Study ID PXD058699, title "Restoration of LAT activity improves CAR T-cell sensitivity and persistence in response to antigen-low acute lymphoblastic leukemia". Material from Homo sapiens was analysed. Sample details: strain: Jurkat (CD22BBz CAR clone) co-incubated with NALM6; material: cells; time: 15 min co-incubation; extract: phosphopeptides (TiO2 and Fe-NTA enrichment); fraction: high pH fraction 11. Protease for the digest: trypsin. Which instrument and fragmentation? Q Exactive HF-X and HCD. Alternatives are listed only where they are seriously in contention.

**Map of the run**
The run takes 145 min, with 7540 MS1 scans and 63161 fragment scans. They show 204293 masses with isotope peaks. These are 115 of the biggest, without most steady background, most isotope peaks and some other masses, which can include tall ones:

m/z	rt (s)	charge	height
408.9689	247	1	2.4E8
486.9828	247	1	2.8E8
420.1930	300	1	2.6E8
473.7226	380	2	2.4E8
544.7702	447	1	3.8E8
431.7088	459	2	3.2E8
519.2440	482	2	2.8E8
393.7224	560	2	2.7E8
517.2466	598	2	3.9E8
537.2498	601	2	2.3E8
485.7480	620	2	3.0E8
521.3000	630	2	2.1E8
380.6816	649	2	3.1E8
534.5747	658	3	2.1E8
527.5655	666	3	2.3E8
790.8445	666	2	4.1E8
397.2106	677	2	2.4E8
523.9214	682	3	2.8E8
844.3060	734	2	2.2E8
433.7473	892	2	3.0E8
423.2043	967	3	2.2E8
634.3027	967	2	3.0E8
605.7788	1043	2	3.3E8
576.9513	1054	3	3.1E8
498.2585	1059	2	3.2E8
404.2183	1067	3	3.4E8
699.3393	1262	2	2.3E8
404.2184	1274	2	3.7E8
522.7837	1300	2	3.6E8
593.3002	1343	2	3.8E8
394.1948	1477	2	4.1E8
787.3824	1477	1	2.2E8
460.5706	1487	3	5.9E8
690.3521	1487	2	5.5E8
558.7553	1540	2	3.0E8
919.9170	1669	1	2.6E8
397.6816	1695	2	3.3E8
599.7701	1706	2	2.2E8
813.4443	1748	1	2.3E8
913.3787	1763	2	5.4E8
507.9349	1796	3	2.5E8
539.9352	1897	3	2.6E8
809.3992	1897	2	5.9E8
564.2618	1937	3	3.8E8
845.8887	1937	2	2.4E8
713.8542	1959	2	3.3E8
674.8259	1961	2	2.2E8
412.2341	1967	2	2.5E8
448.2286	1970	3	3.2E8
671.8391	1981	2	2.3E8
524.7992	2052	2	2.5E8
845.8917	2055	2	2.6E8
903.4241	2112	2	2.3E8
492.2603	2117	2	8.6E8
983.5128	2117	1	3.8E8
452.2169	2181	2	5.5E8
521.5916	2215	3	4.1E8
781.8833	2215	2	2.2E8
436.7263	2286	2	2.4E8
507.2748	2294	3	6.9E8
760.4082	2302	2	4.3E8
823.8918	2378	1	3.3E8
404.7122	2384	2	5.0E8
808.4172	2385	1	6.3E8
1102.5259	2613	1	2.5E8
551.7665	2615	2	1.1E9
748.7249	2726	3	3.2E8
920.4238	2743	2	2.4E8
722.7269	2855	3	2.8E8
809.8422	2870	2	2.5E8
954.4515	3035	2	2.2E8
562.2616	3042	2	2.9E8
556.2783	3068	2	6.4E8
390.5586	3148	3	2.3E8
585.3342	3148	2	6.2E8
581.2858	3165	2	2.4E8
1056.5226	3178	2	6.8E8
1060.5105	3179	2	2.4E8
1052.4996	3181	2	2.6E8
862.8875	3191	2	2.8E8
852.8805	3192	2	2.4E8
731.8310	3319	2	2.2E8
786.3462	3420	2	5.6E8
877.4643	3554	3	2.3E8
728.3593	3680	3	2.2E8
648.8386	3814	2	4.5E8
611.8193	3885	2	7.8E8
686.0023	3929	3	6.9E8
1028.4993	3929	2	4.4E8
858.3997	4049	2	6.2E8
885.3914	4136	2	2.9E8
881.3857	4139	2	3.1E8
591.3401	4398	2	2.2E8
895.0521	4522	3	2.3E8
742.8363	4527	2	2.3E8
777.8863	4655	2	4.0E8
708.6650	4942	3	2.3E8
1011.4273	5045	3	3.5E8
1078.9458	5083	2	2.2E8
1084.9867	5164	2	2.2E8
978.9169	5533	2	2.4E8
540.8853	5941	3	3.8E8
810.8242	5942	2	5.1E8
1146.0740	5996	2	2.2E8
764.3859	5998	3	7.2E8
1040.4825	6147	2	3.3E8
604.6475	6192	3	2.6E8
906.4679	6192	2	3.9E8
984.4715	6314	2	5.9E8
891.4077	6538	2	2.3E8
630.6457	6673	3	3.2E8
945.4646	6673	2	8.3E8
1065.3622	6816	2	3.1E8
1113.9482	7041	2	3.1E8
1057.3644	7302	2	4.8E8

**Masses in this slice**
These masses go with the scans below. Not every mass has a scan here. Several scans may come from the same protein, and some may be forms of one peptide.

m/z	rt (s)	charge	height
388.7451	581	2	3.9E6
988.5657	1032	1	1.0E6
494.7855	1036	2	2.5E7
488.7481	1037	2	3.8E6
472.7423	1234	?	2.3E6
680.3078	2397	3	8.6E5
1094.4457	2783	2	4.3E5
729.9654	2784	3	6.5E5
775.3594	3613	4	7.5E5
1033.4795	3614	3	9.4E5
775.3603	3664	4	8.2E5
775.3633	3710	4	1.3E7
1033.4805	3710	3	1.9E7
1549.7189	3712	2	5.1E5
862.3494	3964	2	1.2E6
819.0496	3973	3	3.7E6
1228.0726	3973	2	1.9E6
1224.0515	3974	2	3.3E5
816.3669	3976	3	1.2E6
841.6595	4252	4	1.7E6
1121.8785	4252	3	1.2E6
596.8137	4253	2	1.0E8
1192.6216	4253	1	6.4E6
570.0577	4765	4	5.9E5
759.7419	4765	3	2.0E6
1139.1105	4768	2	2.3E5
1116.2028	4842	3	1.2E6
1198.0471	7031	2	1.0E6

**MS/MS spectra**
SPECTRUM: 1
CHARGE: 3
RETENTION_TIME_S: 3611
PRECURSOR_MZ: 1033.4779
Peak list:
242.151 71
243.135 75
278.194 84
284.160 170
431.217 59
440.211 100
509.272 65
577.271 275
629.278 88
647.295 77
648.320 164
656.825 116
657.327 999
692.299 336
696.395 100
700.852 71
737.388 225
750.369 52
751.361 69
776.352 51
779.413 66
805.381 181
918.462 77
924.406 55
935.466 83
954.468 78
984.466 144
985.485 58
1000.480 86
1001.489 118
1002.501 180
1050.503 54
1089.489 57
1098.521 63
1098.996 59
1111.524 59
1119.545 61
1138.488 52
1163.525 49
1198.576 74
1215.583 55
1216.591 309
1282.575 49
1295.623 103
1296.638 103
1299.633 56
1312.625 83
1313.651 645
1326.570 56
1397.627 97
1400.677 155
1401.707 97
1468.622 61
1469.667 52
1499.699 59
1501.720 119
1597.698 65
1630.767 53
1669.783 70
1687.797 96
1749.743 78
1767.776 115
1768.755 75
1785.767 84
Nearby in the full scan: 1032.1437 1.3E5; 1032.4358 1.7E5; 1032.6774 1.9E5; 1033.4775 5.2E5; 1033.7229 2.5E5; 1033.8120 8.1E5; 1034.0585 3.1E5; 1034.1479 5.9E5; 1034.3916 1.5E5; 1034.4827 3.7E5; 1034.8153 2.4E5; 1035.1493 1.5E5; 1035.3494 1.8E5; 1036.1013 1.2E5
Matched peaks: 243.135 [int. LE]; 284.160 [b3-18]; 431.217 [b4]; 440.211 [y3]; 509.272 [int. PPSNI]; 577.271 [y4]; 629.278 [b6-18]; 647.295 [b6]; 648.320 [y11-18^2]; 657.327 [y11^2]; 692.299 [y5]; 700.852 [y12^2]; 750.369 [b15-98^2]; 751.361 [y13^2]; 779.413 [b7]; 805.381 [y6]; 918.462 [y7]; 1002.501 [b10-98]; 1098.521 [b22-98^2]; 1111.524 [y21-98^2]; 1119.545 [y9]; 1198.576 [y10-18]; 1216.591 [y10]; 1282.575 [y23-17^2]; 1295.623 [y11-18]; 1296.638 [y11-17]; 1299.633 [b13-98]; 1313.651 [y11]; 1326.570 [b12]; 1397.627 [b13]; 1400.677 [y12]; 1468.622 [b14]; 1499.699 [b15-98]; 1501.720 [y13]; 1597.698 [b15]; 1630.767 [y14]; 1687.797 [b17-98]; 1767.776 [b17-18]; 1768.755 [b17-17]; 1785.767 [b17]
Peptide: STLESEK[Label:2H(4)]PGS[Phospho]PEAAETSPPSNIIDHC[Carbamidomethyl]EK[Label:2H(4)]
Posterior probability: 99%

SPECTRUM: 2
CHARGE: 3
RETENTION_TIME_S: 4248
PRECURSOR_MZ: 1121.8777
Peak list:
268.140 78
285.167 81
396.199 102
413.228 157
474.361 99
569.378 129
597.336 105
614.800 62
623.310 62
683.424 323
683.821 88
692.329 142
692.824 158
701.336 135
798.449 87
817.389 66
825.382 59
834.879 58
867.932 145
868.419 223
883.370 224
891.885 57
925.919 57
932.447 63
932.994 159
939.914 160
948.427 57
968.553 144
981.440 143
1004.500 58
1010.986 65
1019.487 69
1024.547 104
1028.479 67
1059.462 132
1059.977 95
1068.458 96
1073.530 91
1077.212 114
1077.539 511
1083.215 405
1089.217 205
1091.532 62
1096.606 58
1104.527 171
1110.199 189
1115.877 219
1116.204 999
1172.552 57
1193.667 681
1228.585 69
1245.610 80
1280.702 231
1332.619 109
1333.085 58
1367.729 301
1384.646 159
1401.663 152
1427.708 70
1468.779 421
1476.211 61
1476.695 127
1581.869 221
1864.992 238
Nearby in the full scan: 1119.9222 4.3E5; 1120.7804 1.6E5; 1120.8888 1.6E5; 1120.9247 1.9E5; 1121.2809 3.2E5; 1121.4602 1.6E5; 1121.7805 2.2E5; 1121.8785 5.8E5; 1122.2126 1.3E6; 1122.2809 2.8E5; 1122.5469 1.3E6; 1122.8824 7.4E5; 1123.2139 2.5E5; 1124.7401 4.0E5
Matched peaks: 268.140 [b2-17]; 285.167 [b2]; 396.199 [b3-17]; 413.228 [b3]; 569.378 [y5]; 597.336 [y11^2]; 614.800 [b11-17^2]; 623.310 [b11^2]; 683.424 [y6]; 701.336 [b13-98^2]; 798.449 [y7]; 883.370 [b16-17^2]; 891.885 [b16^2]; 932.994 [y18^2]; 939.914 [b17-17^2]; 948.427 [b17^2]; 968.553 [y9]; 1004.500 [b9-17]; 1089.217 [parent-98^3]; 1091.532 [b10-17]; 1096.606 [y10]; 1115.877 [parent-18^3]; 1116.204 [parent-17^3]; 1193.667 [y11]; 1228.585 [b11-17]; 1245.610 [b11]; 1280.702 [y12]; 1367.729 [y13]; 1401.663 [b13-98]; 1468.779 [y14]; 1476.211 [y28^2]; 1581.869 [y15]; 1864.992 [y18]
Peptide: QRQPPGTQQSHSS[Phospho]PGEITSSPQGLDNPALLR
Posterior probability: 85%
Next best: QRQPPGTQQSHS[Phospho]SPGEITSSPQGLDNPALLR (confidence 10%)
Same sequence; the site is what is uncertain.

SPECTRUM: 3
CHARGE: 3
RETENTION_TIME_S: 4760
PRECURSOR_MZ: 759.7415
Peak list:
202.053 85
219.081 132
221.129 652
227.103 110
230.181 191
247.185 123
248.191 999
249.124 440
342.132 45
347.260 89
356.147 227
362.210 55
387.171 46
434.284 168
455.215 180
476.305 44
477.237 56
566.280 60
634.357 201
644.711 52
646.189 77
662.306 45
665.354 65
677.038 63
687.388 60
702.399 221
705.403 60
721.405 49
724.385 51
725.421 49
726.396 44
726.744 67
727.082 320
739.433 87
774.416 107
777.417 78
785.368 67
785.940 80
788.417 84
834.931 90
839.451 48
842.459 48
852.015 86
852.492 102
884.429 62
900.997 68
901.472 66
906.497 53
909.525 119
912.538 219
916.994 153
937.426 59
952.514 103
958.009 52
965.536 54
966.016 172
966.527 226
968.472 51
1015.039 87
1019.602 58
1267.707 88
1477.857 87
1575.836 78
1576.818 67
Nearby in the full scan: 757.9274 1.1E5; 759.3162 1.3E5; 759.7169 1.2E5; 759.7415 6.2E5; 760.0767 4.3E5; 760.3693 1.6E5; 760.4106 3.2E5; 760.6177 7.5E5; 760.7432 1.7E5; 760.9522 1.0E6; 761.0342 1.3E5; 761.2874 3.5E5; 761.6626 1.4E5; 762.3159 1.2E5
Matched peaks: 221.129 [a2]; 227.103 [int. PE]; 230.181 [y2-18]; 248.191 [y2]; 249.124 [b2]; 347.260 [y3]; 356.147 [int. PEE]; 362.210 [b3]; 455.215 [int. PEEV]; 476.305 [y4]; 477.237 [b4]; 634.357 [b11-98^2]; 665.354 [int. PIPEEV]; 677.038 [y17^3]; 702.399 [y6]; 724.385 [b6]; 727.082 [parent-98^3]; 739.433 [b13-98^2]; 777.417 [y13^2]; 785.940 [y14-98^2]; 788.417 [b13^2]; 834.931 [y14^2]; 852.015 [y15-98^2]; 900.997 [y15^2]; 901.472 [b15^2]; 909.525 [y16-98^2]; 912.538 [y8]; 916.994 [b16-98^2]; 966.527 [b17-98^2]; 1015.039 [y17^2]; 1267.707 [b11-98]; 1477.857 [b13-98]; 1575.836 [b13]
Peptide: TFLDK[Label:2H(4)]DAQR[Label:13C(6)]LS[Phospho]PIPEEVPK[Label:2H(4)]
Posterior probability: 99%

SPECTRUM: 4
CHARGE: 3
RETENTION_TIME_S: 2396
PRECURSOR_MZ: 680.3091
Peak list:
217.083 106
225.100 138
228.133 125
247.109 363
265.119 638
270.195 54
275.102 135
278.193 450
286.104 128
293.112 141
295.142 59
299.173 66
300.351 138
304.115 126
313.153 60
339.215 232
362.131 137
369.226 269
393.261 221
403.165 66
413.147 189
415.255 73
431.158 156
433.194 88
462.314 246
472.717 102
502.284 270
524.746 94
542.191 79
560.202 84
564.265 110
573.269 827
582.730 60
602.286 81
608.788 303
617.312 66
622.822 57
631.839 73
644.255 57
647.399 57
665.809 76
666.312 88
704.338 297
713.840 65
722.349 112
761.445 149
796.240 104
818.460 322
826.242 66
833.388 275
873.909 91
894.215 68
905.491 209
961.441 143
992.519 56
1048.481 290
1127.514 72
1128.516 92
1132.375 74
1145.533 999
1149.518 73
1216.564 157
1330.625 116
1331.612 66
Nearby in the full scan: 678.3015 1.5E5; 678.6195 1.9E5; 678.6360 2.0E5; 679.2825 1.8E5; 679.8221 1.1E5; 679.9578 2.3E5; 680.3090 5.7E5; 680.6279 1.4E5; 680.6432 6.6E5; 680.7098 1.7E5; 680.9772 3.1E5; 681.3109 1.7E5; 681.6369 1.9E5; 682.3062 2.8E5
Matched peaks: 217.083 [int. SE]; 225.100 [int. SH]; 228.133 [int. LN]; 265.119 [a2]; 275.102 [b2-18]; 278.193 [y2]; 286.104 [int. SSE-18]; 293.112 [b2]; 295.142 [int. PSQ-18]; 299.173 [int. LNA]; 304.115 [int. SSE]; 313.153 [int. PSQ]; 362.131 [b3-18]; 415.255 [y3]; 472.717 [y8-17^2]; 502.284 [y4]; 524.746 [y9^2]; 564.265 [y10-18^2]; 573.269 [y10^2]; 608.788 [y11^2]; 617.312 [y5]; 644.255 [int. PSQESD]; 665.809 [y12^2]; 666.312 [y12^2 M+1]; 704.338 [y6]; 713.840 [y13-17^2]; 722.349 [y13^2]; 833.388 [y7]; 873.909 [y16^2]; 961.441 [y8]; 1048.481 [y9]; 1127.514 [y10-18]; 1128.516 [y10-17]; 1145.533 [y10]; 1216.564 [y11]; 1330.625 [y12]
Peptide: EYSSELNAPSQESDSHPR[Label:13C(6)]
Posterior probability: 99%

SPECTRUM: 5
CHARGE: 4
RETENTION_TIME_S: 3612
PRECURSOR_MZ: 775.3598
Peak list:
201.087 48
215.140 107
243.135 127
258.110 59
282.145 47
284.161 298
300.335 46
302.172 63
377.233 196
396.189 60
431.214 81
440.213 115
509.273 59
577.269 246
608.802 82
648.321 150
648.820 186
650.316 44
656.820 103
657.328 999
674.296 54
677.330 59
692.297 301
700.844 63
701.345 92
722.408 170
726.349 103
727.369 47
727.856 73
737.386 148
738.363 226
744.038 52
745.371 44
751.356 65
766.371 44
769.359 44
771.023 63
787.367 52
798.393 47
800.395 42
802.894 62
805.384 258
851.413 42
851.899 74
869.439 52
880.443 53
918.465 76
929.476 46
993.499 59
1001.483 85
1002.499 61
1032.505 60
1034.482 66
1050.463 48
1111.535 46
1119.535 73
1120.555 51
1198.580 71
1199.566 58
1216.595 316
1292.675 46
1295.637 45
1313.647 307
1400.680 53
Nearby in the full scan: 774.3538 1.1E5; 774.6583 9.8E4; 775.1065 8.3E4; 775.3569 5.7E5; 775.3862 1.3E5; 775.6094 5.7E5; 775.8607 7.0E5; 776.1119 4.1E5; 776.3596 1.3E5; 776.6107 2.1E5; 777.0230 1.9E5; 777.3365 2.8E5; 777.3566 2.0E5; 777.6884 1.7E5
The same neutral mass as scan 1, in a different charge state and at about the same time. Shared peaks include scan 1's y6, y7, y9, y10, y11, y11^2, y12 and y12^2.
Matched peaks: 201.087 [int. EA]; 215.140 [int. TL]; 243.135 [int. LE]; 282.145 [int. SPP]; 284.161 [b3-18]; 302.172 [b3]; 396.189 [int. PPSN]; 431.214 [b4]; 440.213 [y3]; 509.273 [int. PPSNI]; 577.269 [y4]; 608.802 [y10^2]; 648.321 [y11-18^2]; 648.820 [y11-17^2]; 657.328 [y11^2]; 692.297 [y5]; 700.844 [y12^2]; 701.345 [y12^2 M+1]; 787.367 [y6-18]; 805.384 [y6]; 851.413 [y15^2]; 918.465 [y7]; 1002.499 [b10-98]; 1032.505 [y8]; 1034.482 [y19-98^2]; 1119.535 [y9]; 1198.580 [y10-18]; 1199.566 [y10-17]; 1216.595 [y10]; 1295.637 [y11-18]; 1313.647 [y11]; 1400.680 [y12]
Peptide: STLESEK[Label:2H(4)]PGS[Phospho]PEAAETSPPSNIIDHC[Carbamidomethyl]EK[Label:2H(4)]
Posterior probability: 98%

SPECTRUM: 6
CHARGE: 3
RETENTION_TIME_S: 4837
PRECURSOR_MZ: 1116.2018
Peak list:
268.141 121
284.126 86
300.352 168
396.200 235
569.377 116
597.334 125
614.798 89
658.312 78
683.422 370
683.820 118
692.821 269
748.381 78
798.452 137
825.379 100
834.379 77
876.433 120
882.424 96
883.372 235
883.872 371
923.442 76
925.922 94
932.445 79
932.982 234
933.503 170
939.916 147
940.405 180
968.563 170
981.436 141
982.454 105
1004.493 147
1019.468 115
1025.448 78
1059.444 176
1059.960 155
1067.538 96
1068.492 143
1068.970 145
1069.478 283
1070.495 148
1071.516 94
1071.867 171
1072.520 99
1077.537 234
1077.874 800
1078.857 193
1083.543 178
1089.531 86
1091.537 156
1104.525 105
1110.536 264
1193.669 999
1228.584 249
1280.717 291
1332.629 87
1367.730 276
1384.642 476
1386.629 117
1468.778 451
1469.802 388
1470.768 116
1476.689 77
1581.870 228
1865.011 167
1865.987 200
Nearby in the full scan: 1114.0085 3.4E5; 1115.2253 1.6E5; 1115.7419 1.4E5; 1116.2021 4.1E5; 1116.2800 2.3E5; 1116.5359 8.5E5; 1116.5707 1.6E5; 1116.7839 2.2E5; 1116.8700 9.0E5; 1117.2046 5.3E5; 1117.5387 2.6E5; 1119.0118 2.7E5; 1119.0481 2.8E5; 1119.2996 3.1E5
Relative to scan 2, this peptide measures about 17.03 Da lighter. The peaks in common include that scan's y11, y11^2, y12, y13, y14, y15, y18 and y18^2. Shifted by that mass, divided by the ion's charge: scan 2's b2 to 268.141, b3 to 396.200, b11 to 1228.584, b11^2 to 614.798, b16^2 to 883.372.
Matched peaks: 268.141 [b2]; 284.126 [int. PGE]; 396.200 [b3]; 569.377 [y5]; 597.334 [y11^2]; 614.798 [b11^2]; 658.312 [b12^2]; 683.422 [y6]; 692.821 [b13-98^2]; 748.381 [b7]; 798.452 [y7]; 834.379 [b16-98^2]; 876.433 [b8]; 883.372 [b16^2]; 883.872 [b16^2 M+1]; 932.982 [y18^2]; 939.916 [b17^2]; 968.563 [y9]; 981.436 [b18-18^2]; 1004.493 [b9]; 1025.448 [b19-17^2]; 1068.970 [b20-17^2]; 1069.478 [b20-17^2 M+1]; 1083.543 [parent-98^3]; 1091.537 [b10]; 1110.536 [parent-17^3]; 1193.669 [y11]; 1228.584 [b11]; 1280.717 [y12]; 1367.730 [y13]; 1384.642 [b13-98]; 1468.778 [y14]; 1581.870 [y15]; 1865.011 [y18]
Peptide: [Gln->pyro-Glu]-QRQPPGTQQSHSS[Phospho]PGEITSSPQGLDNPALLR
Posterior probability: 95%

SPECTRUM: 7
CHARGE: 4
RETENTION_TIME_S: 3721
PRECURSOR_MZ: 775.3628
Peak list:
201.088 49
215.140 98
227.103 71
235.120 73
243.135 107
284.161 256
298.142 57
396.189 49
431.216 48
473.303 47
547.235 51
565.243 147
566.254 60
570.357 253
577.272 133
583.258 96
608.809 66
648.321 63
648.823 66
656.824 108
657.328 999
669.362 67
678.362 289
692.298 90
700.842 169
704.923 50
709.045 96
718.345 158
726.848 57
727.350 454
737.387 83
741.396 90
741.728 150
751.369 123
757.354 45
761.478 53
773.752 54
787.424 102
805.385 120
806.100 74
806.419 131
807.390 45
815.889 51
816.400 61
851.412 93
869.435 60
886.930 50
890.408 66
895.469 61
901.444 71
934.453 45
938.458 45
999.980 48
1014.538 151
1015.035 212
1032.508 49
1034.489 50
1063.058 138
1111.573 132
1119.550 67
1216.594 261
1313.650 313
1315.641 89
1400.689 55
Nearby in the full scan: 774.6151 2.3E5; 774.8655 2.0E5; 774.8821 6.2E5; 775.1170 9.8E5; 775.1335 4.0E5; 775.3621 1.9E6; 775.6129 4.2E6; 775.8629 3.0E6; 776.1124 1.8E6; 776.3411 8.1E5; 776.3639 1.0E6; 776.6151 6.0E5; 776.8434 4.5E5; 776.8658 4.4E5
The same neutral mass as scan 1, in a different charge state, but 2 min later. The peaks in common include that scan's y6, y9, y10, y11, y11^2, y12, y12^2 and y13^2.
Matched peaks: 201.088 [int. EA]; 215.140 [int. TL]; 227.103 [int. PE]; 243.135 [int. LE]; 284.161 [b3-18]; 298.142 [int. PEA]; 396.189 [int. PPSN]; 431.216 [b4]; 577.272 [y4]; 608.809 [y10^2]; 648.321 [y11-18^2]; 648.823 [y11-17^2]; 657.328 [y11^2]; 692.298 [y5]; 700.842 [y12^2]; 751.369 [y13^2]; 805.385 [y6]; 807.390 [y14-17^2]; 815.889 [y14^2]; 851.412 [y15^2]; 886.930 [y16^2]; 901.444 [y7-17]; 999.980 [y18^2]; 1032.508 [y8]; 1034.489 [y19-98^2]; 1119.550 [y9]; 1216.594 [y10]; 1313.650 [y11]; 1400.689 [y12]
Peptide: STLESEK[Label:2H(4)]PGS[Phospho]PEAAETSPPSNIIDHC[Carbamidomethyl]EK[Label:2H(4)]
Posterior probability: 95%

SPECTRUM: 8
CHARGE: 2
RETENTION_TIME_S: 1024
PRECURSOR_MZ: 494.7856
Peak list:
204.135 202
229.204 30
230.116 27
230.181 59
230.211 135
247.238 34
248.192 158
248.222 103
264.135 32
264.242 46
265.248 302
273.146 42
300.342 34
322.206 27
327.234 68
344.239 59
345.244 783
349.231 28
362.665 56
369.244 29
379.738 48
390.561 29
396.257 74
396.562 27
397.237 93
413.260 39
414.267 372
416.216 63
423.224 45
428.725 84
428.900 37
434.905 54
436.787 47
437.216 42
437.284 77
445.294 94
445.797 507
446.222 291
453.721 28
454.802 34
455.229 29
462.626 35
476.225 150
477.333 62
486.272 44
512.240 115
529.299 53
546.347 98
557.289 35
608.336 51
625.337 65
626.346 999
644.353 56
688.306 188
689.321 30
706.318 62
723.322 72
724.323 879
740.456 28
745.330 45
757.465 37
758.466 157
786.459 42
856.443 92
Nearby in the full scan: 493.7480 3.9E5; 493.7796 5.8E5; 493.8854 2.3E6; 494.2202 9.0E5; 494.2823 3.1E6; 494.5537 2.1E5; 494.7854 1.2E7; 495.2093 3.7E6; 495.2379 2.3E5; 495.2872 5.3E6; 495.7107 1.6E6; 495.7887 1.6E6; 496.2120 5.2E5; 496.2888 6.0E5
Matched peaks: 230.181 [y2-18]; 247.238 [b2-18]; 248.192 [y2]; 248.222 [b2-17]; 265.248 [b2]; 322.206 [b6-98^2]; 327.234 [y3-18]; 345.244 [y3]; 362.665 [y6^2]; 379.738 [y7-98^2]; 414.267 [y4-98]; 428.725 [y7^2]; 445.797 [parent-98^2]; 477.333 [b4]; 486.272 [parent-17^2]; 512.240 [y4]; 546.347 [b5-98]; 626.346 [y6-98]; 706.318 [y6-18]; 724.323 [y6]; 740.456 [b7-98]; 758.466 [y7-98]; 856.443 [y7]
Peptide: K[Label:2H(4)]K[Label:2H(4)]PDS[Phospho]PPK[Label:2H(4)]
Posterior probability: 99%

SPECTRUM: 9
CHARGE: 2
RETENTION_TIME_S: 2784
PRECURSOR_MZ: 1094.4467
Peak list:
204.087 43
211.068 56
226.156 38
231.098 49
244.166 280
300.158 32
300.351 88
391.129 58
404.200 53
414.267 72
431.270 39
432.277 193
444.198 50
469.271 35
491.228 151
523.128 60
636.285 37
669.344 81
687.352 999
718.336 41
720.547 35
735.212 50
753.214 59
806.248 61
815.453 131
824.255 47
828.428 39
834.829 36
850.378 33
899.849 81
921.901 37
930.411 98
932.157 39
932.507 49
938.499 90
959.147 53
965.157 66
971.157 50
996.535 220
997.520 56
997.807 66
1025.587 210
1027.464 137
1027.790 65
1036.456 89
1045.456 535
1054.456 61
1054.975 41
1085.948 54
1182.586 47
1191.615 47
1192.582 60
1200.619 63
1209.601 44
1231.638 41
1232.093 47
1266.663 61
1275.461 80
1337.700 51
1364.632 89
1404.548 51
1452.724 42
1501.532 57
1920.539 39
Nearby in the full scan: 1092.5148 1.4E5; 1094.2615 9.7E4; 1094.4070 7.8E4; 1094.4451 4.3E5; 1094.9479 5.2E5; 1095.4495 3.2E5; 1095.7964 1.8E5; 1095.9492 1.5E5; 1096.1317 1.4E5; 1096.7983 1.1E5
Matched peaks: 226.156 [y2-18]; 231.098 [b2]; 244.166 [y2]; 391.129 [b3]; 404.200 [y3]; 491.228 [y4]; 523.128 [int. C[Carbamidomethyl]C[Carbamidomethyl]SD]; 669.344 [y6-18]; 687.352 [y6]; 718.336 [y13^2]; 735.212 [b6-18]; 753.214 [b6]; 806.248 [b7-18]; 815.453 [y7]; 824.255 [b7]; 930.411 [y17-98^2]; 1025.587 [y9]; 1045.456 [parent-98^2]; 1085.948 [parent-17^2]; 1192.582 [y10]; 1266.663 [y12-98]; 1275.461 [b12-98]; 1337.700 [y13-98]; 1364.632 [y12]; 1452.724 [y14-98]; 1501.532 [b13]
Peptide: TEC[Carbamidomethyl]C[Carbamidomethyl]SDAGDS[Phospho]PLKPVSC[Carbamidomethyl]PK
Posterior probability: 99%

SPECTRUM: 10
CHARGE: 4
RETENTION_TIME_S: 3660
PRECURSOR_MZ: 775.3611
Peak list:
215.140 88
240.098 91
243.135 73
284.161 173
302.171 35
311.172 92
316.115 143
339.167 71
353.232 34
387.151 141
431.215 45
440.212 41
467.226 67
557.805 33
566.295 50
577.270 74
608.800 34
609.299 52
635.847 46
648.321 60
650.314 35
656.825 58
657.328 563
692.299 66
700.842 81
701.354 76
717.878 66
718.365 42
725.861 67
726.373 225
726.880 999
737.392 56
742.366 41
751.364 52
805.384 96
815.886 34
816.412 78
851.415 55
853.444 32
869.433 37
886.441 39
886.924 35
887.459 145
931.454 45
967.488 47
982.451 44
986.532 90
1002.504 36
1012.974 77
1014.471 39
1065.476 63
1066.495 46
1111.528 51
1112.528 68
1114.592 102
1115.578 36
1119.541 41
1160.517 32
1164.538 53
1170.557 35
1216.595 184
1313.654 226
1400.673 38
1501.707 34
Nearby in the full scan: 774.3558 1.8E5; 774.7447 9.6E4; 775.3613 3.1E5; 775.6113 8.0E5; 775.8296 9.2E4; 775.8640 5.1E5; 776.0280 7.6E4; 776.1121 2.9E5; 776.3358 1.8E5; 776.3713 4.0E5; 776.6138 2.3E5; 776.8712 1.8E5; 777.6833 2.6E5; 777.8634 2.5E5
The same neutral mass as scan 1, at another charge. Recurring here: that scan's y6, y9, y10, y11, y11^2, y12, y12^2 and y13^2.
Matched peaks: 284.161 [b3-18]; 302.171 [b3]; 431.215 [b4]; 440.212 [y3]; 577.270 [y4]; 608.800 [y10^2]; 648.321 [y11-18^2]; 650.314 [b13-98^2]; 657.328 [y11^2]; 692.299 [y5]; 700.842 [y12^2]; 742.366 [y13-18^2]; 751.364 [y13^2]; 805.384 [y6]; 815.886 [y14^2]; 851.415 [y15^2]; 886.924 [y16^2]; 1002.504 [b10-98]; 1111.528 [y21-98^2]; 1119.541 [y9]; 1160.517 [y21^2]; 1216.595 [y10]; 1313.654 [y11]; 1400.673 [y12]
Peptide: STLESEK[Label:2H(4)]PGS[Phospho]PEAAETSPPSNIIDHC[Carbamidomethyl]EK[Label:2H(4)]
Posterior probability: 98%

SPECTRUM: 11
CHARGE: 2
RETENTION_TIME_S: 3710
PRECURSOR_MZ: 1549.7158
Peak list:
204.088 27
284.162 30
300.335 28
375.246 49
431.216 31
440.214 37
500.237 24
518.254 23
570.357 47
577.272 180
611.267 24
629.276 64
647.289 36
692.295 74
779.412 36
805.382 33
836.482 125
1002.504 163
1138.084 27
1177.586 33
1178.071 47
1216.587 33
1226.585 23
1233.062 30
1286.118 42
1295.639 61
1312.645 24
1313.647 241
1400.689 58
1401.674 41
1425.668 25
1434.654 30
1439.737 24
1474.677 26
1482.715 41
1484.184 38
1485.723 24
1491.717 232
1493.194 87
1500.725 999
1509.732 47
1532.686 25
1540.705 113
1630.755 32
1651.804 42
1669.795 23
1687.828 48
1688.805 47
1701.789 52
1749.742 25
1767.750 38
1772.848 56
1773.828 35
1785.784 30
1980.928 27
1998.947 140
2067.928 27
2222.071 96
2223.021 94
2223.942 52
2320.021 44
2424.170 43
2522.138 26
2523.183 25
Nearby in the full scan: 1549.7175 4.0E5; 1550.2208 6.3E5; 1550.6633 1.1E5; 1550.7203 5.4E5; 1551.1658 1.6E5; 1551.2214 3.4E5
Same neutral mass as scan 10, at another charge. Recurring here: scan 10's b4, y3, y4, y5, y6, y10, y11 and y12.
Matched peaks: 284.162 [b3-18]; 431.216 [b4]; 440.214 [y3]; 500.237 [b5-18]; 518.254 [b5]; 577.272 [y4]; 629.276 [b6-18]; 647.289 [b6]; 692.295 [y5]; 779.412 [b7]; 805.382 [y6]; 1002.504 [b10-98]; 1177.586 [y22-98^2]; 1216.587 [y10]; 1226.585 [y22^2]; 1295.639 [y11-18]; 1313.647 [y11]; 1400.689 [y12]; 1425.668 [b27-98^2]; 1500.725 [parent-98^2]; 1540.705 [parent-18^2]; 1630.755 [y14]; 1687.828 [b17-98]; 1701.789 [y15]; 1767.750 [b17-18]; 1772.848 [y16]; 1785.784 [b17]; 1980.928 [y18-18]; 1998.947 [y18]; 2222.071 [y21-98]; 2320.021 [y21]; 2424.170 [b24-98]; 2522.138 [b24]
Peptide: STLESEK[Label:2H(4)]PGS[Phospho]PEAAETSPPSNIIDHC[Carbamidomethyl]EK[Label:2H(4)]
Posterior probability: 99%

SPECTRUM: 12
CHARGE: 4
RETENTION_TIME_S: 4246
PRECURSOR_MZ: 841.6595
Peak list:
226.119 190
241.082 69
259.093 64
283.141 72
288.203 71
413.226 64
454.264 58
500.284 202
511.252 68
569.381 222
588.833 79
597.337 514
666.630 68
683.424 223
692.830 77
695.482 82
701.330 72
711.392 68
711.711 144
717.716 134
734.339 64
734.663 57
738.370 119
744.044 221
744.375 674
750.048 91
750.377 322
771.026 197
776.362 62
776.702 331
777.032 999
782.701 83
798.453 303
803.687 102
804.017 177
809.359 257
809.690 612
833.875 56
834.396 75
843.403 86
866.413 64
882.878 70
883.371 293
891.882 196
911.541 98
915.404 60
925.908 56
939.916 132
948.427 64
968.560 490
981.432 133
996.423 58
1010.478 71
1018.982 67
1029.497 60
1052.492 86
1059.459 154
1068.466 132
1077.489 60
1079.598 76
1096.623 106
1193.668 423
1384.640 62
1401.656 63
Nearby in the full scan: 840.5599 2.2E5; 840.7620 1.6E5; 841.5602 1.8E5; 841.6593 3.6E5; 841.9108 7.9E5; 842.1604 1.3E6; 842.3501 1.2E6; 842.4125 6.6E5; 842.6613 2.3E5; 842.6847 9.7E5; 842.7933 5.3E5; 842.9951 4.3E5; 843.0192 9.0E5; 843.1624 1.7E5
Matched peaks: 283.141 [int. PQG]; 288.203 [y2]; 413.226 [b3]; 511.252 [int. PQGLD]; 569.381 [y5]; 588.833 [y11-17^2]; 597.337 [y11^2]; 683.424 [y6]; 701.330 [b13-98^2]; 798.453 [y7]; 882.878 [b16-18^2]; 883.371 [b16-17^2]; 891.882 [b16^2]; 911.541 [y8]; 939.916 [b17-17^2]; 948.427 [b17^2]; 968.560 [y9]; 1079.598 [y10-17]; 1096.623 [y10]; 1193.668 [y11]; 1401.656 [b13-98]
Peptide: QRQPPGTQQSHSS[Phospho]PGEITSSPQGLDNPALLR
Posterior probability: 40%
Next best: QRQPPGTQQS[Phospho]HSSPGEITSSPQGLDNPALLR (confidence 15%); QRQPPGTQQSHS[Phospho]SPGEITSSPQGLDNPALLR (confidence 15%); QRQPPGT[Phospho]QQSHSSPGEITSSPQGLDNPALLR (confidence 15%)
Same sequence; the site is what is uncertain.

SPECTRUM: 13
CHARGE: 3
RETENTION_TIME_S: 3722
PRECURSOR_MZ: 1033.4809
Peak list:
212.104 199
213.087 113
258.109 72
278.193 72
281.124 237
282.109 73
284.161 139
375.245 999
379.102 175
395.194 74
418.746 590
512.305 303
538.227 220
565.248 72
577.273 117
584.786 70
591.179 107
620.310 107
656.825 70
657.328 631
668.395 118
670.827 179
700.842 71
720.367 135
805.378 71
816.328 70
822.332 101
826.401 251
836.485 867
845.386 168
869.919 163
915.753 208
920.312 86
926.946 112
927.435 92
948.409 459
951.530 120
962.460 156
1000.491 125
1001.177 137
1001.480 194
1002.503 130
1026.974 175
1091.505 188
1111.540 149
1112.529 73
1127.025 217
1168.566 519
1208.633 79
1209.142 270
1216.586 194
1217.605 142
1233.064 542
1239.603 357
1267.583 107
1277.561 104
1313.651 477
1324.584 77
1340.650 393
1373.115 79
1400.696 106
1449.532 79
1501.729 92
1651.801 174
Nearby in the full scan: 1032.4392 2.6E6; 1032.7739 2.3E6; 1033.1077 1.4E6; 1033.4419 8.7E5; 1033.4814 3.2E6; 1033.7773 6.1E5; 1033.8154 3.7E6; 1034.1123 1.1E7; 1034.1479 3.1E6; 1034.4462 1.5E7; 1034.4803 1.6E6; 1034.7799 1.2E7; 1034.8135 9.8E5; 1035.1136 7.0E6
Matched peaks: 284.161 [b3-18]; 577.273 [y4]; 657.328 [y11^2]; 700.842 [y12^2]; 805.378 [y6]; 1002.503 [b10-98]; 1111.540 [y21-98^2]; 1216.586 [y10]; 1313.651 [y11]; 1400.696 [y12]; 1501.729 [y13]
Peptide: STLESEK[Label:2H(4)]PGS[Phospho]PEAAETSPPSNIIDHC[Carbamidomethyl]EK[Label:2H(4)]
Posterior probability: 45%
Next best: S[Phospho]TLESEK[Label:2H(4)]PGSPEAAETSPPSNIIDHC[Carbamidomethyl]EK[Label:2H(4)] (confidence 35%); STLES[Phospho]EK[Label:2H(4)]PGSPEAAETSPPSNIIDHC[Carbamidomethyl]EK[Label:2H(4)] (confidence 5%)
Same sequence; the site is what is uncertain.

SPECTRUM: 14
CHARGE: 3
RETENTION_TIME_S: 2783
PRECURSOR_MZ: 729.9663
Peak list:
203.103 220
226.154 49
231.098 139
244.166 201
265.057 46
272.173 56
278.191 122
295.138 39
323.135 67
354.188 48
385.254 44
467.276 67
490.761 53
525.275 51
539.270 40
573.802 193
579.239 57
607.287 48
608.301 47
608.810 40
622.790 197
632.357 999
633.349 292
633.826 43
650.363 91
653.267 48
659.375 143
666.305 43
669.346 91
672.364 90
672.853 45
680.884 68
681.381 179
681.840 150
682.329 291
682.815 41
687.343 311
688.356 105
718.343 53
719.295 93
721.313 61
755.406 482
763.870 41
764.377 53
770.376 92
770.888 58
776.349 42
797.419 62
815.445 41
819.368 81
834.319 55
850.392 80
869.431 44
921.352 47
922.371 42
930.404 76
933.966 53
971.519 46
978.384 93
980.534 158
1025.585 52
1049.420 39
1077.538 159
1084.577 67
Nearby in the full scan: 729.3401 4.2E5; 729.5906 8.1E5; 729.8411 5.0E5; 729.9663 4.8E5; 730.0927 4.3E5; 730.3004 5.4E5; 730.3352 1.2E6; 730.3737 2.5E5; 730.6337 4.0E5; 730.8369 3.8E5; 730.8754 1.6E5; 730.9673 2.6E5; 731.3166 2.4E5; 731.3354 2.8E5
Same neutral mass as scan 9, at another charge and at about the same time. Shared peaks include that scan's b2, y2, y6, y7, y9 and y13^2.
Matched peaks: 203.103 [a2]; 226.154 [y2-18]; 231.098 [b2]; 244.166 [y2]; 633.826 [y12-98^2]; 653.267 [y17^3]; 669.346 [y6-18]; 682.815 [y12^2]; 687.343 [y6]; 718.343 [y13^2]; 770.376 [y15-98^2]; 815.445 [y7]; 819.368 [y15^2]; 850.392 [y16-98^2]; 930.404 [y17-98^2]; 1025.585 [y9]
Peptide: TEC[Carbamidomethyl]C[Carbamidomethyl]SDAGDS[Phospho]PLKPVSC[Carbamidomethyl]PK
Posterior probability: 99%

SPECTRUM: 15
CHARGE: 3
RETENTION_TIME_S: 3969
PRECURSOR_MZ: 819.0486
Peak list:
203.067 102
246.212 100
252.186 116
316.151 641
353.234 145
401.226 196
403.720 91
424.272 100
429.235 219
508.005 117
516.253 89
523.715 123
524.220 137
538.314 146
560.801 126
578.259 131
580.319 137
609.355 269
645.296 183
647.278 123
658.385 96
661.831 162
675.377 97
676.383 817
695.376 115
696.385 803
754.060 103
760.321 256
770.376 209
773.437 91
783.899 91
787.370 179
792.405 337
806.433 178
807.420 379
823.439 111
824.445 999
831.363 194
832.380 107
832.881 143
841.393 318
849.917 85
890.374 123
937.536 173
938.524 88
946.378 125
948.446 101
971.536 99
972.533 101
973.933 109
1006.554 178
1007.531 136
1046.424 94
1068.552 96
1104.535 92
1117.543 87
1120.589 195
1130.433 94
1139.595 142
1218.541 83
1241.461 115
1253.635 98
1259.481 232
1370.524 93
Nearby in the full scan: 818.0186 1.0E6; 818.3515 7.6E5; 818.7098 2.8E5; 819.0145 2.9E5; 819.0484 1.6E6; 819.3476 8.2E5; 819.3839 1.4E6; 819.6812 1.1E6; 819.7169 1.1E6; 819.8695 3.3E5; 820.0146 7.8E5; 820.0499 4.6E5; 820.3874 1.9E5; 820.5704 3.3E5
Matched peaks: 203.067 [b2]; 246.212 [int. LK[Label:2H(4)]]; 252.186 [y2]; 316.151 [b3]; 353.234 [y3]; 403.720 [y8-18^2]; 424.272 [y4]; 429.235 [b4]; 538.314 [y5]; 560.801 [y11-98^2]; 609.355 [y6]; 676.383 [b6]; 696.385 [y7]; 773.437 [b7]; 806.433 [y8-18]; 807.420 [y8-17]; 824.445 [y8]; 841.393 [y16-98^2]; 890.374 [y16^2]; 937.536 [y9]; 1006.554 [y10-98]; 1068.552 [b10-98]; 1104.535 [y10]; 1120.589 [y11-98]; 1139.595 [b11-98]; 1253.635 [b12-98]
Peptide: SDILK[Label:2H(4)]DPPS[Phospho]EANS[Phospho]IQSANATTK[Label:2H(4)]
Posterior probability: 99%

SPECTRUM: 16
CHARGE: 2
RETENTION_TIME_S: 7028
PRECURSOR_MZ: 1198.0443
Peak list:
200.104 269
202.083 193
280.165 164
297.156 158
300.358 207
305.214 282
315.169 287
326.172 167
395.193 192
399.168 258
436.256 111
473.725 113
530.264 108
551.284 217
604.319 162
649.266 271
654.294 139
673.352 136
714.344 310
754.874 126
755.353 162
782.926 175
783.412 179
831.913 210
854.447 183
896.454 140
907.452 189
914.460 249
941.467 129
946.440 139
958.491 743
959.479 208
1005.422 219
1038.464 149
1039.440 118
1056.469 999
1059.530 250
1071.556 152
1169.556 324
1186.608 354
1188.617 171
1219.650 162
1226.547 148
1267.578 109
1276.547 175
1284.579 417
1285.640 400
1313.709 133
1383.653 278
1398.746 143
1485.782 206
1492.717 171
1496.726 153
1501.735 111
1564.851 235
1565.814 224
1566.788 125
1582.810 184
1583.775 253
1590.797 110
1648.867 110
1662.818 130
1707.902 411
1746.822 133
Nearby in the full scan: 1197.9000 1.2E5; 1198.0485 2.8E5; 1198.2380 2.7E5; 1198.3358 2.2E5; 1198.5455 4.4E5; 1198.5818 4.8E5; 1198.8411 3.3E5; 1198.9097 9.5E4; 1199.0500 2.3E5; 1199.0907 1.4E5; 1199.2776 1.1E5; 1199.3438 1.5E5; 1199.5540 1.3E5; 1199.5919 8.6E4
Matched peaks: 305.214 [y3]; 326.172 [int. PLD]; 436.256 [b5-98]; 551.284 [b6-98]; 649.266 [b6]; 673.352 [y7-98]; 714.344 [b7-98]; 914.460 [b9-98]; 958.491 [y10-98]; 1038.464 [y10-18]; 1039.440 [y10-17]; 1056.469 [y10]; 1071.556 [y11-98]; 1169.556 [y11]; 1186.608 [y12-98]; 1226.547 [b11]; 1267.578 [y12-17]; 1284.579 [y12]; 1383.653 [y13]; 1398.746 [y14-98]; 1485.782 [y15-98]; 1496.726 [y14]; 1583.775 [y15]; 1648.867 [y16-98]; 1746.822 [y16]
Peptide: VGS[Phospho]PLDYSLVDLPSTNGQS[Phospho]PGK[Label:2H(4)]
Posterior probability: 90%

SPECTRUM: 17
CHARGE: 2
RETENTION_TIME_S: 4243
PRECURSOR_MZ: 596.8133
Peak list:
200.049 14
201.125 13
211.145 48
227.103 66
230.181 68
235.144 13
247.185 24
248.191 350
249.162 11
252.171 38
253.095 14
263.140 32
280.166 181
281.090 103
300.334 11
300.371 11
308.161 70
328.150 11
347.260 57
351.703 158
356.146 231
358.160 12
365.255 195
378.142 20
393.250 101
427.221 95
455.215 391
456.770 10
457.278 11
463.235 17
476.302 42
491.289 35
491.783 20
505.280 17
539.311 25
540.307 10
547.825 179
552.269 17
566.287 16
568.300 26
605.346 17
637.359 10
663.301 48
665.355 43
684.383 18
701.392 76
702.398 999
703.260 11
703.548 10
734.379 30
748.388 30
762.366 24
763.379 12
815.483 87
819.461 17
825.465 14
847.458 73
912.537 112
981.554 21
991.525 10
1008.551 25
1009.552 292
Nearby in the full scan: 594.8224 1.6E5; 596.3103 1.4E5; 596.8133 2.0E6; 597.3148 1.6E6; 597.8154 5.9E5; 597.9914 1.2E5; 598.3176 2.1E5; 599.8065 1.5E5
Against scan 3, this peptide measures about 1084.59 Da lighter. Shared peaks include scan 3's y2, y3, y4, y6 and y8.
Matched peaks: 211.145 [int. PI]; 227.103 [int. PE]; 230.181 [y2-18]; 248.191 [y2]; 253.095 [a2]; 280.166 [b3-98]; 281.090 [b2]; 347.260 [y3]; 351.703 [y6^2]; 356.146 [int. PEE]; 358.160 [int. EEV]; 378.142 [b3]; 393.250 [b4-98]; 455.215 [int. PEEV]; 456.770 [y8^2]; 476.302 [y4]; 547.825 [parent-98^2]; 552.269 [int. PEEVP]; 566.287 [int. PIPEE]; 605.346 [y5]; 665.355 [int. PIPEEV]; 684.383 [y6-18]; 702.398 [y6]; 748.388 [b7-98]; 815.483 [y7]; 847.458 [b8-98]; 912.537 [y8]; 981.554 [y9-98]
Peptide: LS[Phospho]PIPEEVPK[Label:2H(4)]
Posterior probability: 99%

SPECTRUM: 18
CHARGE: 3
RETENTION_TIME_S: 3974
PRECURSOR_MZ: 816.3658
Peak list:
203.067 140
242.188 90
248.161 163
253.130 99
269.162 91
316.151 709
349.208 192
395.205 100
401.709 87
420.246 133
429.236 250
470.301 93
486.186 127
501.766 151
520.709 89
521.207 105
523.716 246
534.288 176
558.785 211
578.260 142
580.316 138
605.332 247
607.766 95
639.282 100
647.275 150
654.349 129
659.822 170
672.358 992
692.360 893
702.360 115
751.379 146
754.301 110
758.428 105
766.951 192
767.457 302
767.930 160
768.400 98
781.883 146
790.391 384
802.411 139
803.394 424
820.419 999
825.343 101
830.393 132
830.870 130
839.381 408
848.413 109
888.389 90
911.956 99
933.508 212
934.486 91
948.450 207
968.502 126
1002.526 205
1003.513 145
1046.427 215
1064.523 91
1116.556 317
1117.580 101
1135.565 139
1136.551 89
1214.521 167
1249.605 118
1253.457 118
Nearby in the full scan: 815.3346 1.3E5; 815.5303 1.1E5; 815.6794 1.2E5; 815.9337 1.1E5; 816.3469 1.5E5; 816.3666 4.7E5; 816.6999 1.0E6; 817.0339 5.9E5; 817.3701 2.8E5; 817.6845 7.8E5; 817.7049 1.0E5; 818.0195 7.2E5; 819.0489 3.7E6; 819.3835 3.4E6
Compared with scan 15, this peptide measures about 8.05 Da lighter. Recurring here: that scan's b2, b3 and b4.
Matched peaks: 203.067 [b2]; 242.188 [int. LK]; 248.161 [y2]; 316.151 [b3]; 349.208 [y3]; 401.709 [y8-18^2]; 420.246 [y4]; 429.236 [b4]; 470.301 [int. DILK]; 501.766 [y10-98^2]; 534.288 [y5]; 558.785 [y11-98^2]; 605.332 [y6]; 654.349 [b6-18]; 672.358 [b6]; 692.360 [y7]; 802.411 [y8-18]; 803.394 [y8-17]; 820.419 [y8]; 839.381 [y16-98^2]; 933.508 [y9]; 1002.526 [y10-98]; 1064.523 [b10-98]; 1135.565 [b11-98]; 1249.605 [b12-98]
Peptide: SDILKDPPS[Phospho]EANS[Phospho]IQSANATTK
Posterior probability: 99%

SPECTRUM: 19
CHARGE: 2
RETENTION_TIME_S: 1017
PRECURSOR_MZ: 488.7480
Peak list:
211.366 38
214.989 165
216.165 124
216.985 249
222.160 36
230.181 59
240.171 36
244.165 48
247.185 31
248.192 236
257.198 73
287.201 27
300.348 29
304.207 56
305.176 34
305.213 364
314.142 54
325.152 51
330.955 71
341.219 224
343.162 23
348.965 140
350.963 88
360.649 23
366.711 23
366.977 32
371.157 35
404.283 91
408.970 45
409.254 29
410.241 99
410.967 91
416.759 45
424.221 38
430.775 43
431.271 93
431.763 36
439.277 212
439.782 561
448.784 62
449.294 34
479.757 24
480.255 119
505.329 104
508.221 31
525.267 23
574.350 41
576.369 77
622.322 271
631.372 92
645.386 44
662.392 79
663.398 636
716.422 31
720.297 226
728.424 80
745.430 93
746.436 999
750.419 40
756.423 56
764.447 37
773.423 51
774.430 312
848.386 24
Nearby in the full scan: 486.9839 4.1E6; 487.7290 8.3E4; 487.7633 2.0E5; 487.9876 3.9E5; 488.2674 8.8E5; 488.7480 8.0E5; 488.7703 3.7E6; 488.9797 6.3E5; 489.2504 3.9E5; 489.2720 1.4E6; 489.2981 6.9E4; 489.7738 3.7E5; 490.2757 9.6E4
Matched peaks: 240.171 [b2-17]; 244.165 [y2]; 257.198 [b2]; 341.219 [y3]; 360.649 [y6^2]; 366.711 [b7-98^2]; 410.241 [y4-98]; 508.221 [y4]; 525.267 [y5-98]; 622.322 [y6-98]; 720.297 [y6]; 750.419 [y7-98]; 848.386 [y7]
Peptide: KKPDS[Phospho]PPK
Posterior probability: 99%

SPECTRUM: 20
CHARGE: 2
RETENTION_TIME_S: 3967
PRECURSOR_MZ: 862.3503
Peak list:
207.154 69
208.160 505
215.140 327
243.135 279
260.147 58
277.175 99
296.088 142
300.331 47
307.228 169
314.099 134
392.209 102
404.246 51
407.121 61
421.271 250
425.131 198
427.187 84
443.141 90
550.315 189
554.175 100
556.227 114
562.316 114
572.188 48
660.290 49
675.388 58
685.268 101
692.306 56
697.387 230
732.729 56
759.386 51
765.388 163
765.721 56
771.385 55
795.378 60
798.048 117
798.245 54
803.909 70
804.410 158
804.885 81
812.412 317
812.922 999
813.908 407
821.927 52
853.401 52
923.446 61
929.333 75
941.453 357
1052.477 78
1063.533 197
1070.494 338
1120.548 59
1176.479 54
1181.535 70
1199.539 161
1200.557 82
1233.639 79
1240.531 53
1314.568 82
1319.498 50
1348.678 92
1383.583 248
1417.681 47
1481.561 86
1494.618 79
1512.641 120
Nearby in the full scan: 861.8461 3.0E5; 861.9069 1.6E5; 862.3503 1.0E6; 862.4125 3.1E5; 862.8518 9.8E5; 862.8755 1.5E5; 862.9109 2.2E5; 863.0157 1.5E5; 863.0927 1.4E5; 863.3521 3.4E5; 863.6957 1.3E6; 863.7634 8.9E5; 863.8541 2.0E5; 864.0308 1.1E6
Matched peaks: 208.160 [y2]; 215.140 [a2]; 243.135 [b2]; 307.228 [y3]; 404.246 [y4-17]; 421.271 [y4]; 427.187 [b4-98]; 550.315 [y5]; 556.227 [b5-98]; 685.268 [b6-98]; 697.387 [y6]; 795.378 [y7-17]; 812.412 [y7]; 923.446 [y8-18]; 929.333 [b8-98]; 941.453 [y8]; 1052.477 [y9-18]; 1070.494 [y9]; 1181.535 [y10-18]; 1199.539 [y10]; 1314.568 [y11]; 1319.498 [b11-98]; 1383.583 [y12-98]; 1481.561 [y12]; 1512.641 [y13-98]
Peptide: IES[Phospho]DEEEDFENVGK[Label:2H(4)]
Posterior probability: 99%

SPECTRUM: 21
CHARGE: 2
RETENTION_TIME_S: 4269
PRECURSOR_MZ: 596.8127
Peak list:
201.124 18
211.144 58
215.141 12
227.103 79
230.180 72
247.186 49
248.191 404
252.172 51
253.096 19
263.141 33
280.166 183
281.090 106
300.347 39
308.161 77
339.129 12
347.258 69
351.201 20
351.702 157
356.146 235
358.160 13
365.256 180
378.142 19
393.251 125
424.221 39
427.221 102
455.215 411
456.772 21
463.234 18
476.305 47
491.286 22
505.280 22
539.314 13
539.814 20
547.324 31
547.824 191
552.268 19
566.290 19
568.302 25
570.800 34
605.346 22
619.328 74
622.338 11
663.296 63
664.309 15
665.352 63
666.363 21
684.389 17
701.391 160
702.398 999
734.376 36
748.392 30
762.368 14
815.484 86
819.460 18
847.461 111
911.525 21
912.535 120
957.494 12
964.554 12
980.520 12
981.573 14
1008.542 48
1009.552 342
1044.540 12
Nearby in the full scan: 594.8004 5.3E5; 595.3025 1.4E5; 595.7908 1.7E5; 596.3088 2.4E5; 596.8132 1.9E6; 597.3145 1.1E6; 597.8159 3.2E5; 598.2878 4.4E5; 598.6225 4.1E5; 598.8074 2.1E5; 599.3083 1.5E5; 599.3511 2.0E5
Same precursor as scan 17 and at about the same time. Recurring here: that scan's y3, y4, y5, y6, y6^2, y7, y8 and y8^2.
Matched peaks: 211.144 [int. PI]; 227.103 [int. PE]; 230.180 [y2-18]; 248.191 [y2]; 253.096 [a2]; 280.166 [b3-98]; 281.090 [b2]; 347.258 [y3]; 351.702 [y6^2]; 356.146 [int. PEE]; 358.160 [int. EEV]; 378.142 [b3]; 393.251 [b4-98]; 455.215 [int. PEEV]; 456.772 [y8^2]; 476.305 [y4]; 491.286 [y9-98^2]; 547.824 [parent-98^2]; 552.268 [int. PEEVP]; 605.346 [y5]; 665.352 [int. PIPEEV]; 684.389 [y6-18]; 702.398 [y6]; 748.392 [b7-98]; 815.484 [y7]; 847.461 [b8-98]; 912.535 [y8]
Peptide: LS[Phospho]PIPEEVPK[Label:2H(4)]
Posterior probability: 99%

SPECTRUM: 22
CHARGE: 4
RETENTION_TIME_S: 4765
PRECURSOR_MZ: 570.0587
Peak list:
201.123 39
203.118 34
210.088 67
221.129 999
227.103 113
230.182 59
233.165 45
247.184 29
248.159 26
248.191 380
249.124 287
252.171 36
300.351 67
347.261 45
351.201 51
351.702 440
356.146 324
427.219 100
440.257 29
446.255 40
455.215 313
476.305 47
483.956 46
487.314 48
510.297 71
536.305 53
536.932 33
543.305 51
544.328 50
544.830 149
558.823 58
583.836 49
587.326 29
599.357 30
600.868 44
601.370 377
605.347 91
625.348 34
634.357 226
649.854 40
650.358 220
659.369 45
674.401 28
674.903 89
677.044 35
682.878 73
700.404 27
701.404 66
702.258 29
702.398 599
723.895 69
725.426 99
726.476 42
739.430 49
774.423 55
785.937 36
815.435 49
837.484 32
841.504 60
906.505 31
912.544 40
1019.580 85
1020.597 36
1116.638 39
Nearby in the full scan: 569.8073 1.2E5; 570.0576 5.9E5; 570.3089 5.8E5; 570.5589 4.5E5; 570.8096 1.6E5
Same neutral mass as scan 3, in a different charge state and at about the same time. Recurring here: scan 3's b2, y2, y3, y4, y6, y8 and y17^3.
Matched peaks: 221.129 [a2]; 227.103 [int. PE]; 230.182 [y2-18]; 248.191 [y2]; 249.124 [b2]; 347.261 [y3]; 351.702 [y6^2]; 356.146 [int. PEE]; 455.215 [int. PEEV]; 476.305 [y4]; 543.305 [b9^2]; 587.326 [y5-18]; 605.347 [y5]; 634.357 [b11-98^2]; 677.044 [y17^3]; 682.878 [b12-98^2]; 702.398 [y6]; 739.430 [b13-98^2]; 785.937 [y14-98^2]; 912.544 [y8]
Peptide: TFLDK[Label:2H(4)]DAQR[Label:13C(6)]LS[Phospho]PIPEEVPK[Label:2H(4)]
Posterior probability: 99%

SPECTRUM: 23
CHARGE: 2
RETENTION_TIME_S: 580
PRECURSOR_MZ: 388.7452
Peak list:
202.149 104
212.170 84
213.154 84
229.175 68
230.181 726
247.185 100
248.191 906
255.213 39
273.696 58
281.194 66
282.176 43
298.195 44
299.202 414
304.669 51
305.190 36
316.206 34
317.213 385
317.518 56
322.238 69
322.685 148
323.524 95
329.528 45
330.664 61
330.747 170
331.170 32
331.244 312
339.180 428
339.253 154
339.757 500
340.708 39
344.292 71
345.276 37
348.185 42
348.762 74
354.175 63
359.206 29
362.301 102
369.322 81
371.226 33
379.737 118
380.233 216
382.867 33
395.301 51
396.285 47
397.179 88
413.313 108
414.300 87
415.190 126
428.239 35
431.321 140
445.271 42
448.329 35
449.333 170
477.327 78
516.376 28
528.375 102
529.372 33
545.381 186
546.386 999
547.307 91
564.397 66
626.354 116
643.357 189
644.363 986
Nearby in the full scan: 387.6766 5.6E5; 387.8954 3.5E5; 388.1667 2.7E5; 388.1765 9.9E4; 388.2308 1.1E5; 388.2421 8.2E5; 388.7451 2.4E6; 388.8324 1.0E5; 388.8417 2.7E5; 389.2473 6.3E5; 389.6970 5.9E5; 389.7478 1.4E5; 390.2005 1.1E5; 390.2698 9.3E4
Compared with scan 8, the neutral mass is about 212.08 Da lighter. Recurring here: scan 8's y2. Shifted by that mass, divided by the ion's charge: that scan's y7 to 644.363 (y6 here), y7^2 to 322.685 (y6^2 here).
Matched peaks: 212.170 [b2-18]; 213.154 [b2-17]; 230.181 [b2]; 248.191 [y2]; 304.669 [b6-18^2]; 317.213 [a3]; 322.685 [y6^2]; 379.737 [parent-18^2]; 380.233 [parent-17^2]; 397.179 [int. PDSP]; 547.307 [y5]; 626.354 [b6]; 644.363 [y6]
Peptide: K[Label:2H(4)]PDSPPK[Label:2H(4)]
Posterior probability: 55%

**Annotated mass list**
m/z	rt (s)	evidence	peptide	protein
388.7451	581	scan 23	K[Label:2H(4)]PDSPPK[Label:2H(4)] (uncertain)	RSF1, if the peptide is right
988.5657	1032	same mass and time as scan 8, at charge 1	K[Label:2H(4)]K[Label:2H(4)]PDS[Phospho]PPK[Label:2H(4)]	RSF1
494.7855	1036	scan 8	K[Label:2H(4)]K[Label:2H(4)]PDS[Phospho]PPK[Label:2H(4)]	RSF1
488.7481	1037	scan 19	KKPDS[Phospho]PPK	RSF1
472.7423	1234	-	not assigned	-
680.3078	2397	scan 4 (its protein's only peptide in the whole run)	EYSSELNAPSQESDSHPR[Label:13C(6)]	RBM25 (rests on one peptide)
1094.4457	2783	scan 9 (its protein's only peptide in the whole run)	TEC[Carbamidomethyl]C[Carbamidomethyl]SDAGDS[Phospho]PLKPVSC[Carbamidomethyl]PK	CCDC138 (rests on one peptide)
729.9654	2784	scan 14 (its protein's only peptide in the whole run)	TEC[Carbamidomethyl]C[Carbamidomethyl]SDAGDS[Phospho]PLKPVSC[Carbamidomethyl]PK	CCDC138 (rests on one peptide)
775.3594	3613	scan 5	STLESEK[Label:2H(4)]PGS[Phospho]PEAAETSPPSNIIDHC[Carbamidomethyl]EK[Label:2H(4)]	RSF1
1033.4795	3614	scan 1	STLESEK[Label:2H(4)]PGS[Phospho]PEAAETSPPSNIIDHC[Carbamidomethyl]EK[Label:2H(4)]	RSF1
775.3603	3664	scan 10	STLESEK[Label:2H(4)]PGS[Phospho]PEAAETSPPSNIIDHC[Carbamidomethyl]EK[Label:2H(4)]	RSF1
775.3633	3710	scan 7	STLESEK[Label:2H(4)]PGS[Phospho]PEAAETSPPSNIIDHC[Carbamidomethyl]EK[Label:2H(4)]	RSF1
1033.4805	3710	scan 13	STLESEK[Label:2H(4)]PGS[Phospho]PEAAETSPPSNIIDHC[Carbamidomethyl]EK[Label:2H(4)] (site uncertain)	RSF1
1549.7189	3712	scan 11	STLESEK[Label:2H(4)]PGS[Phospho]PEAAETSPPSNIIDHC[Carbamidomethyl]EK[Label:2H(4)]	RSF1
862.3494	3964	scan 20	IES[Phospho]DEEEDFENVGK[Label:2H(4)]	RSF1
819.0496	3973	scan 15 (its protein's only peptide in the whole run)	SDILK[Label:2H(4)]DPPS[Phospho]EANS[Phospho]IQSANATTK[Label:2H(4)]	RYBP (rests on one peptide)
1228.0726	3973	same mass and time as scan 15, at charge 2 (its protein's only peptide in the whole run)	SDILK[Label:2H(4)]DPPS[Phospho]EANS[Phospho]IQSANATTK[Label:2H(4)]	RYBP (rests on one peptide)
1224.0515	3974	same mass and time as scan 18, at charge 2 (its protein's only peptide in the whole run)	SDILKDPPS[Phospho]EANS[Phospho]IQSANATTK	RYBP (rests on one peptide)
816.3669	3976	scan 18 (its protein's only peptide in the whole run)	SDILKDPPS[Phospho]EANS[Phospho]IQSANATTK	RYBP (rests on one peptide)
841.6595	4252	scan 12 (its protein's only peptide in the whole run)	QRQPPGTQQSHSS[Phospho]PGEITSSPQGLDNPALLR (site uncertain)	DDI2 (rests on one peptide)
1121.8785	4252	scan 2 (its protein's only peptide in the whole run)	QRQPPGTQQSHSS[Phospho]PGEITSSPQGLDNPALLR (site uncertain)	DDI2 (rests on one peptide)
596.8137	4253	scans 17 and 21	LS[Phospho]PIPEEVPK[Label:2H(4)]	RSF1
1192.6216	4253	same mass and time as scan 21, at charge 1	LS[Phospho]PIPEEVPK[Label:2H(4)]	RSF1
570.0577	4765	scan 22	TFLDK[Label:2H(4)]DAQR[Label:13C(6)]LS[Phospho]PIPEEVPK[Label:2H(4)]	RSF1
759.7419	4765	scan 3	TFLDK[Label:2H(4)]DAQR[Label:13C(6)]LS[Phospho]PIPEEVPK[Label:2H(4)]	RSF1
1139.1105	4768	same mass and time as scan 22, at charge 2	TFLDK[Label:2H(4)]DAQR[Label:13C(6)]LS[Phospho]PIPEEVPK[Label:2H(4)]	RSF1
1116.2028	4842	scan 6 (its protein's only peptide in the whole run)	[Gln->pyro-Glu]-QRQPPGTQQSHSS[Phospho]PGEITSSPQGLDNPALLR	DDI2 (rests on one peptide)
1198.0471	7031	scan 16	VGS[Phospho]PLDYSLVDLPSTNGQS[Phospho]PGK[Label:2H(4)]	RSF1

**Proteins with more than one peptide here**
- Scans 1, 3, 5, 7, 8, 10, 11, 13, 16, 17, 19, 20, 21 and 22: 6 peptides of Remodeling and spacing factor 1 (RSF1, Q96T23). These scans cover residues 594-640, 744-751 and 1343-1378 of its 1441 residues. Scan 23 may belong here too.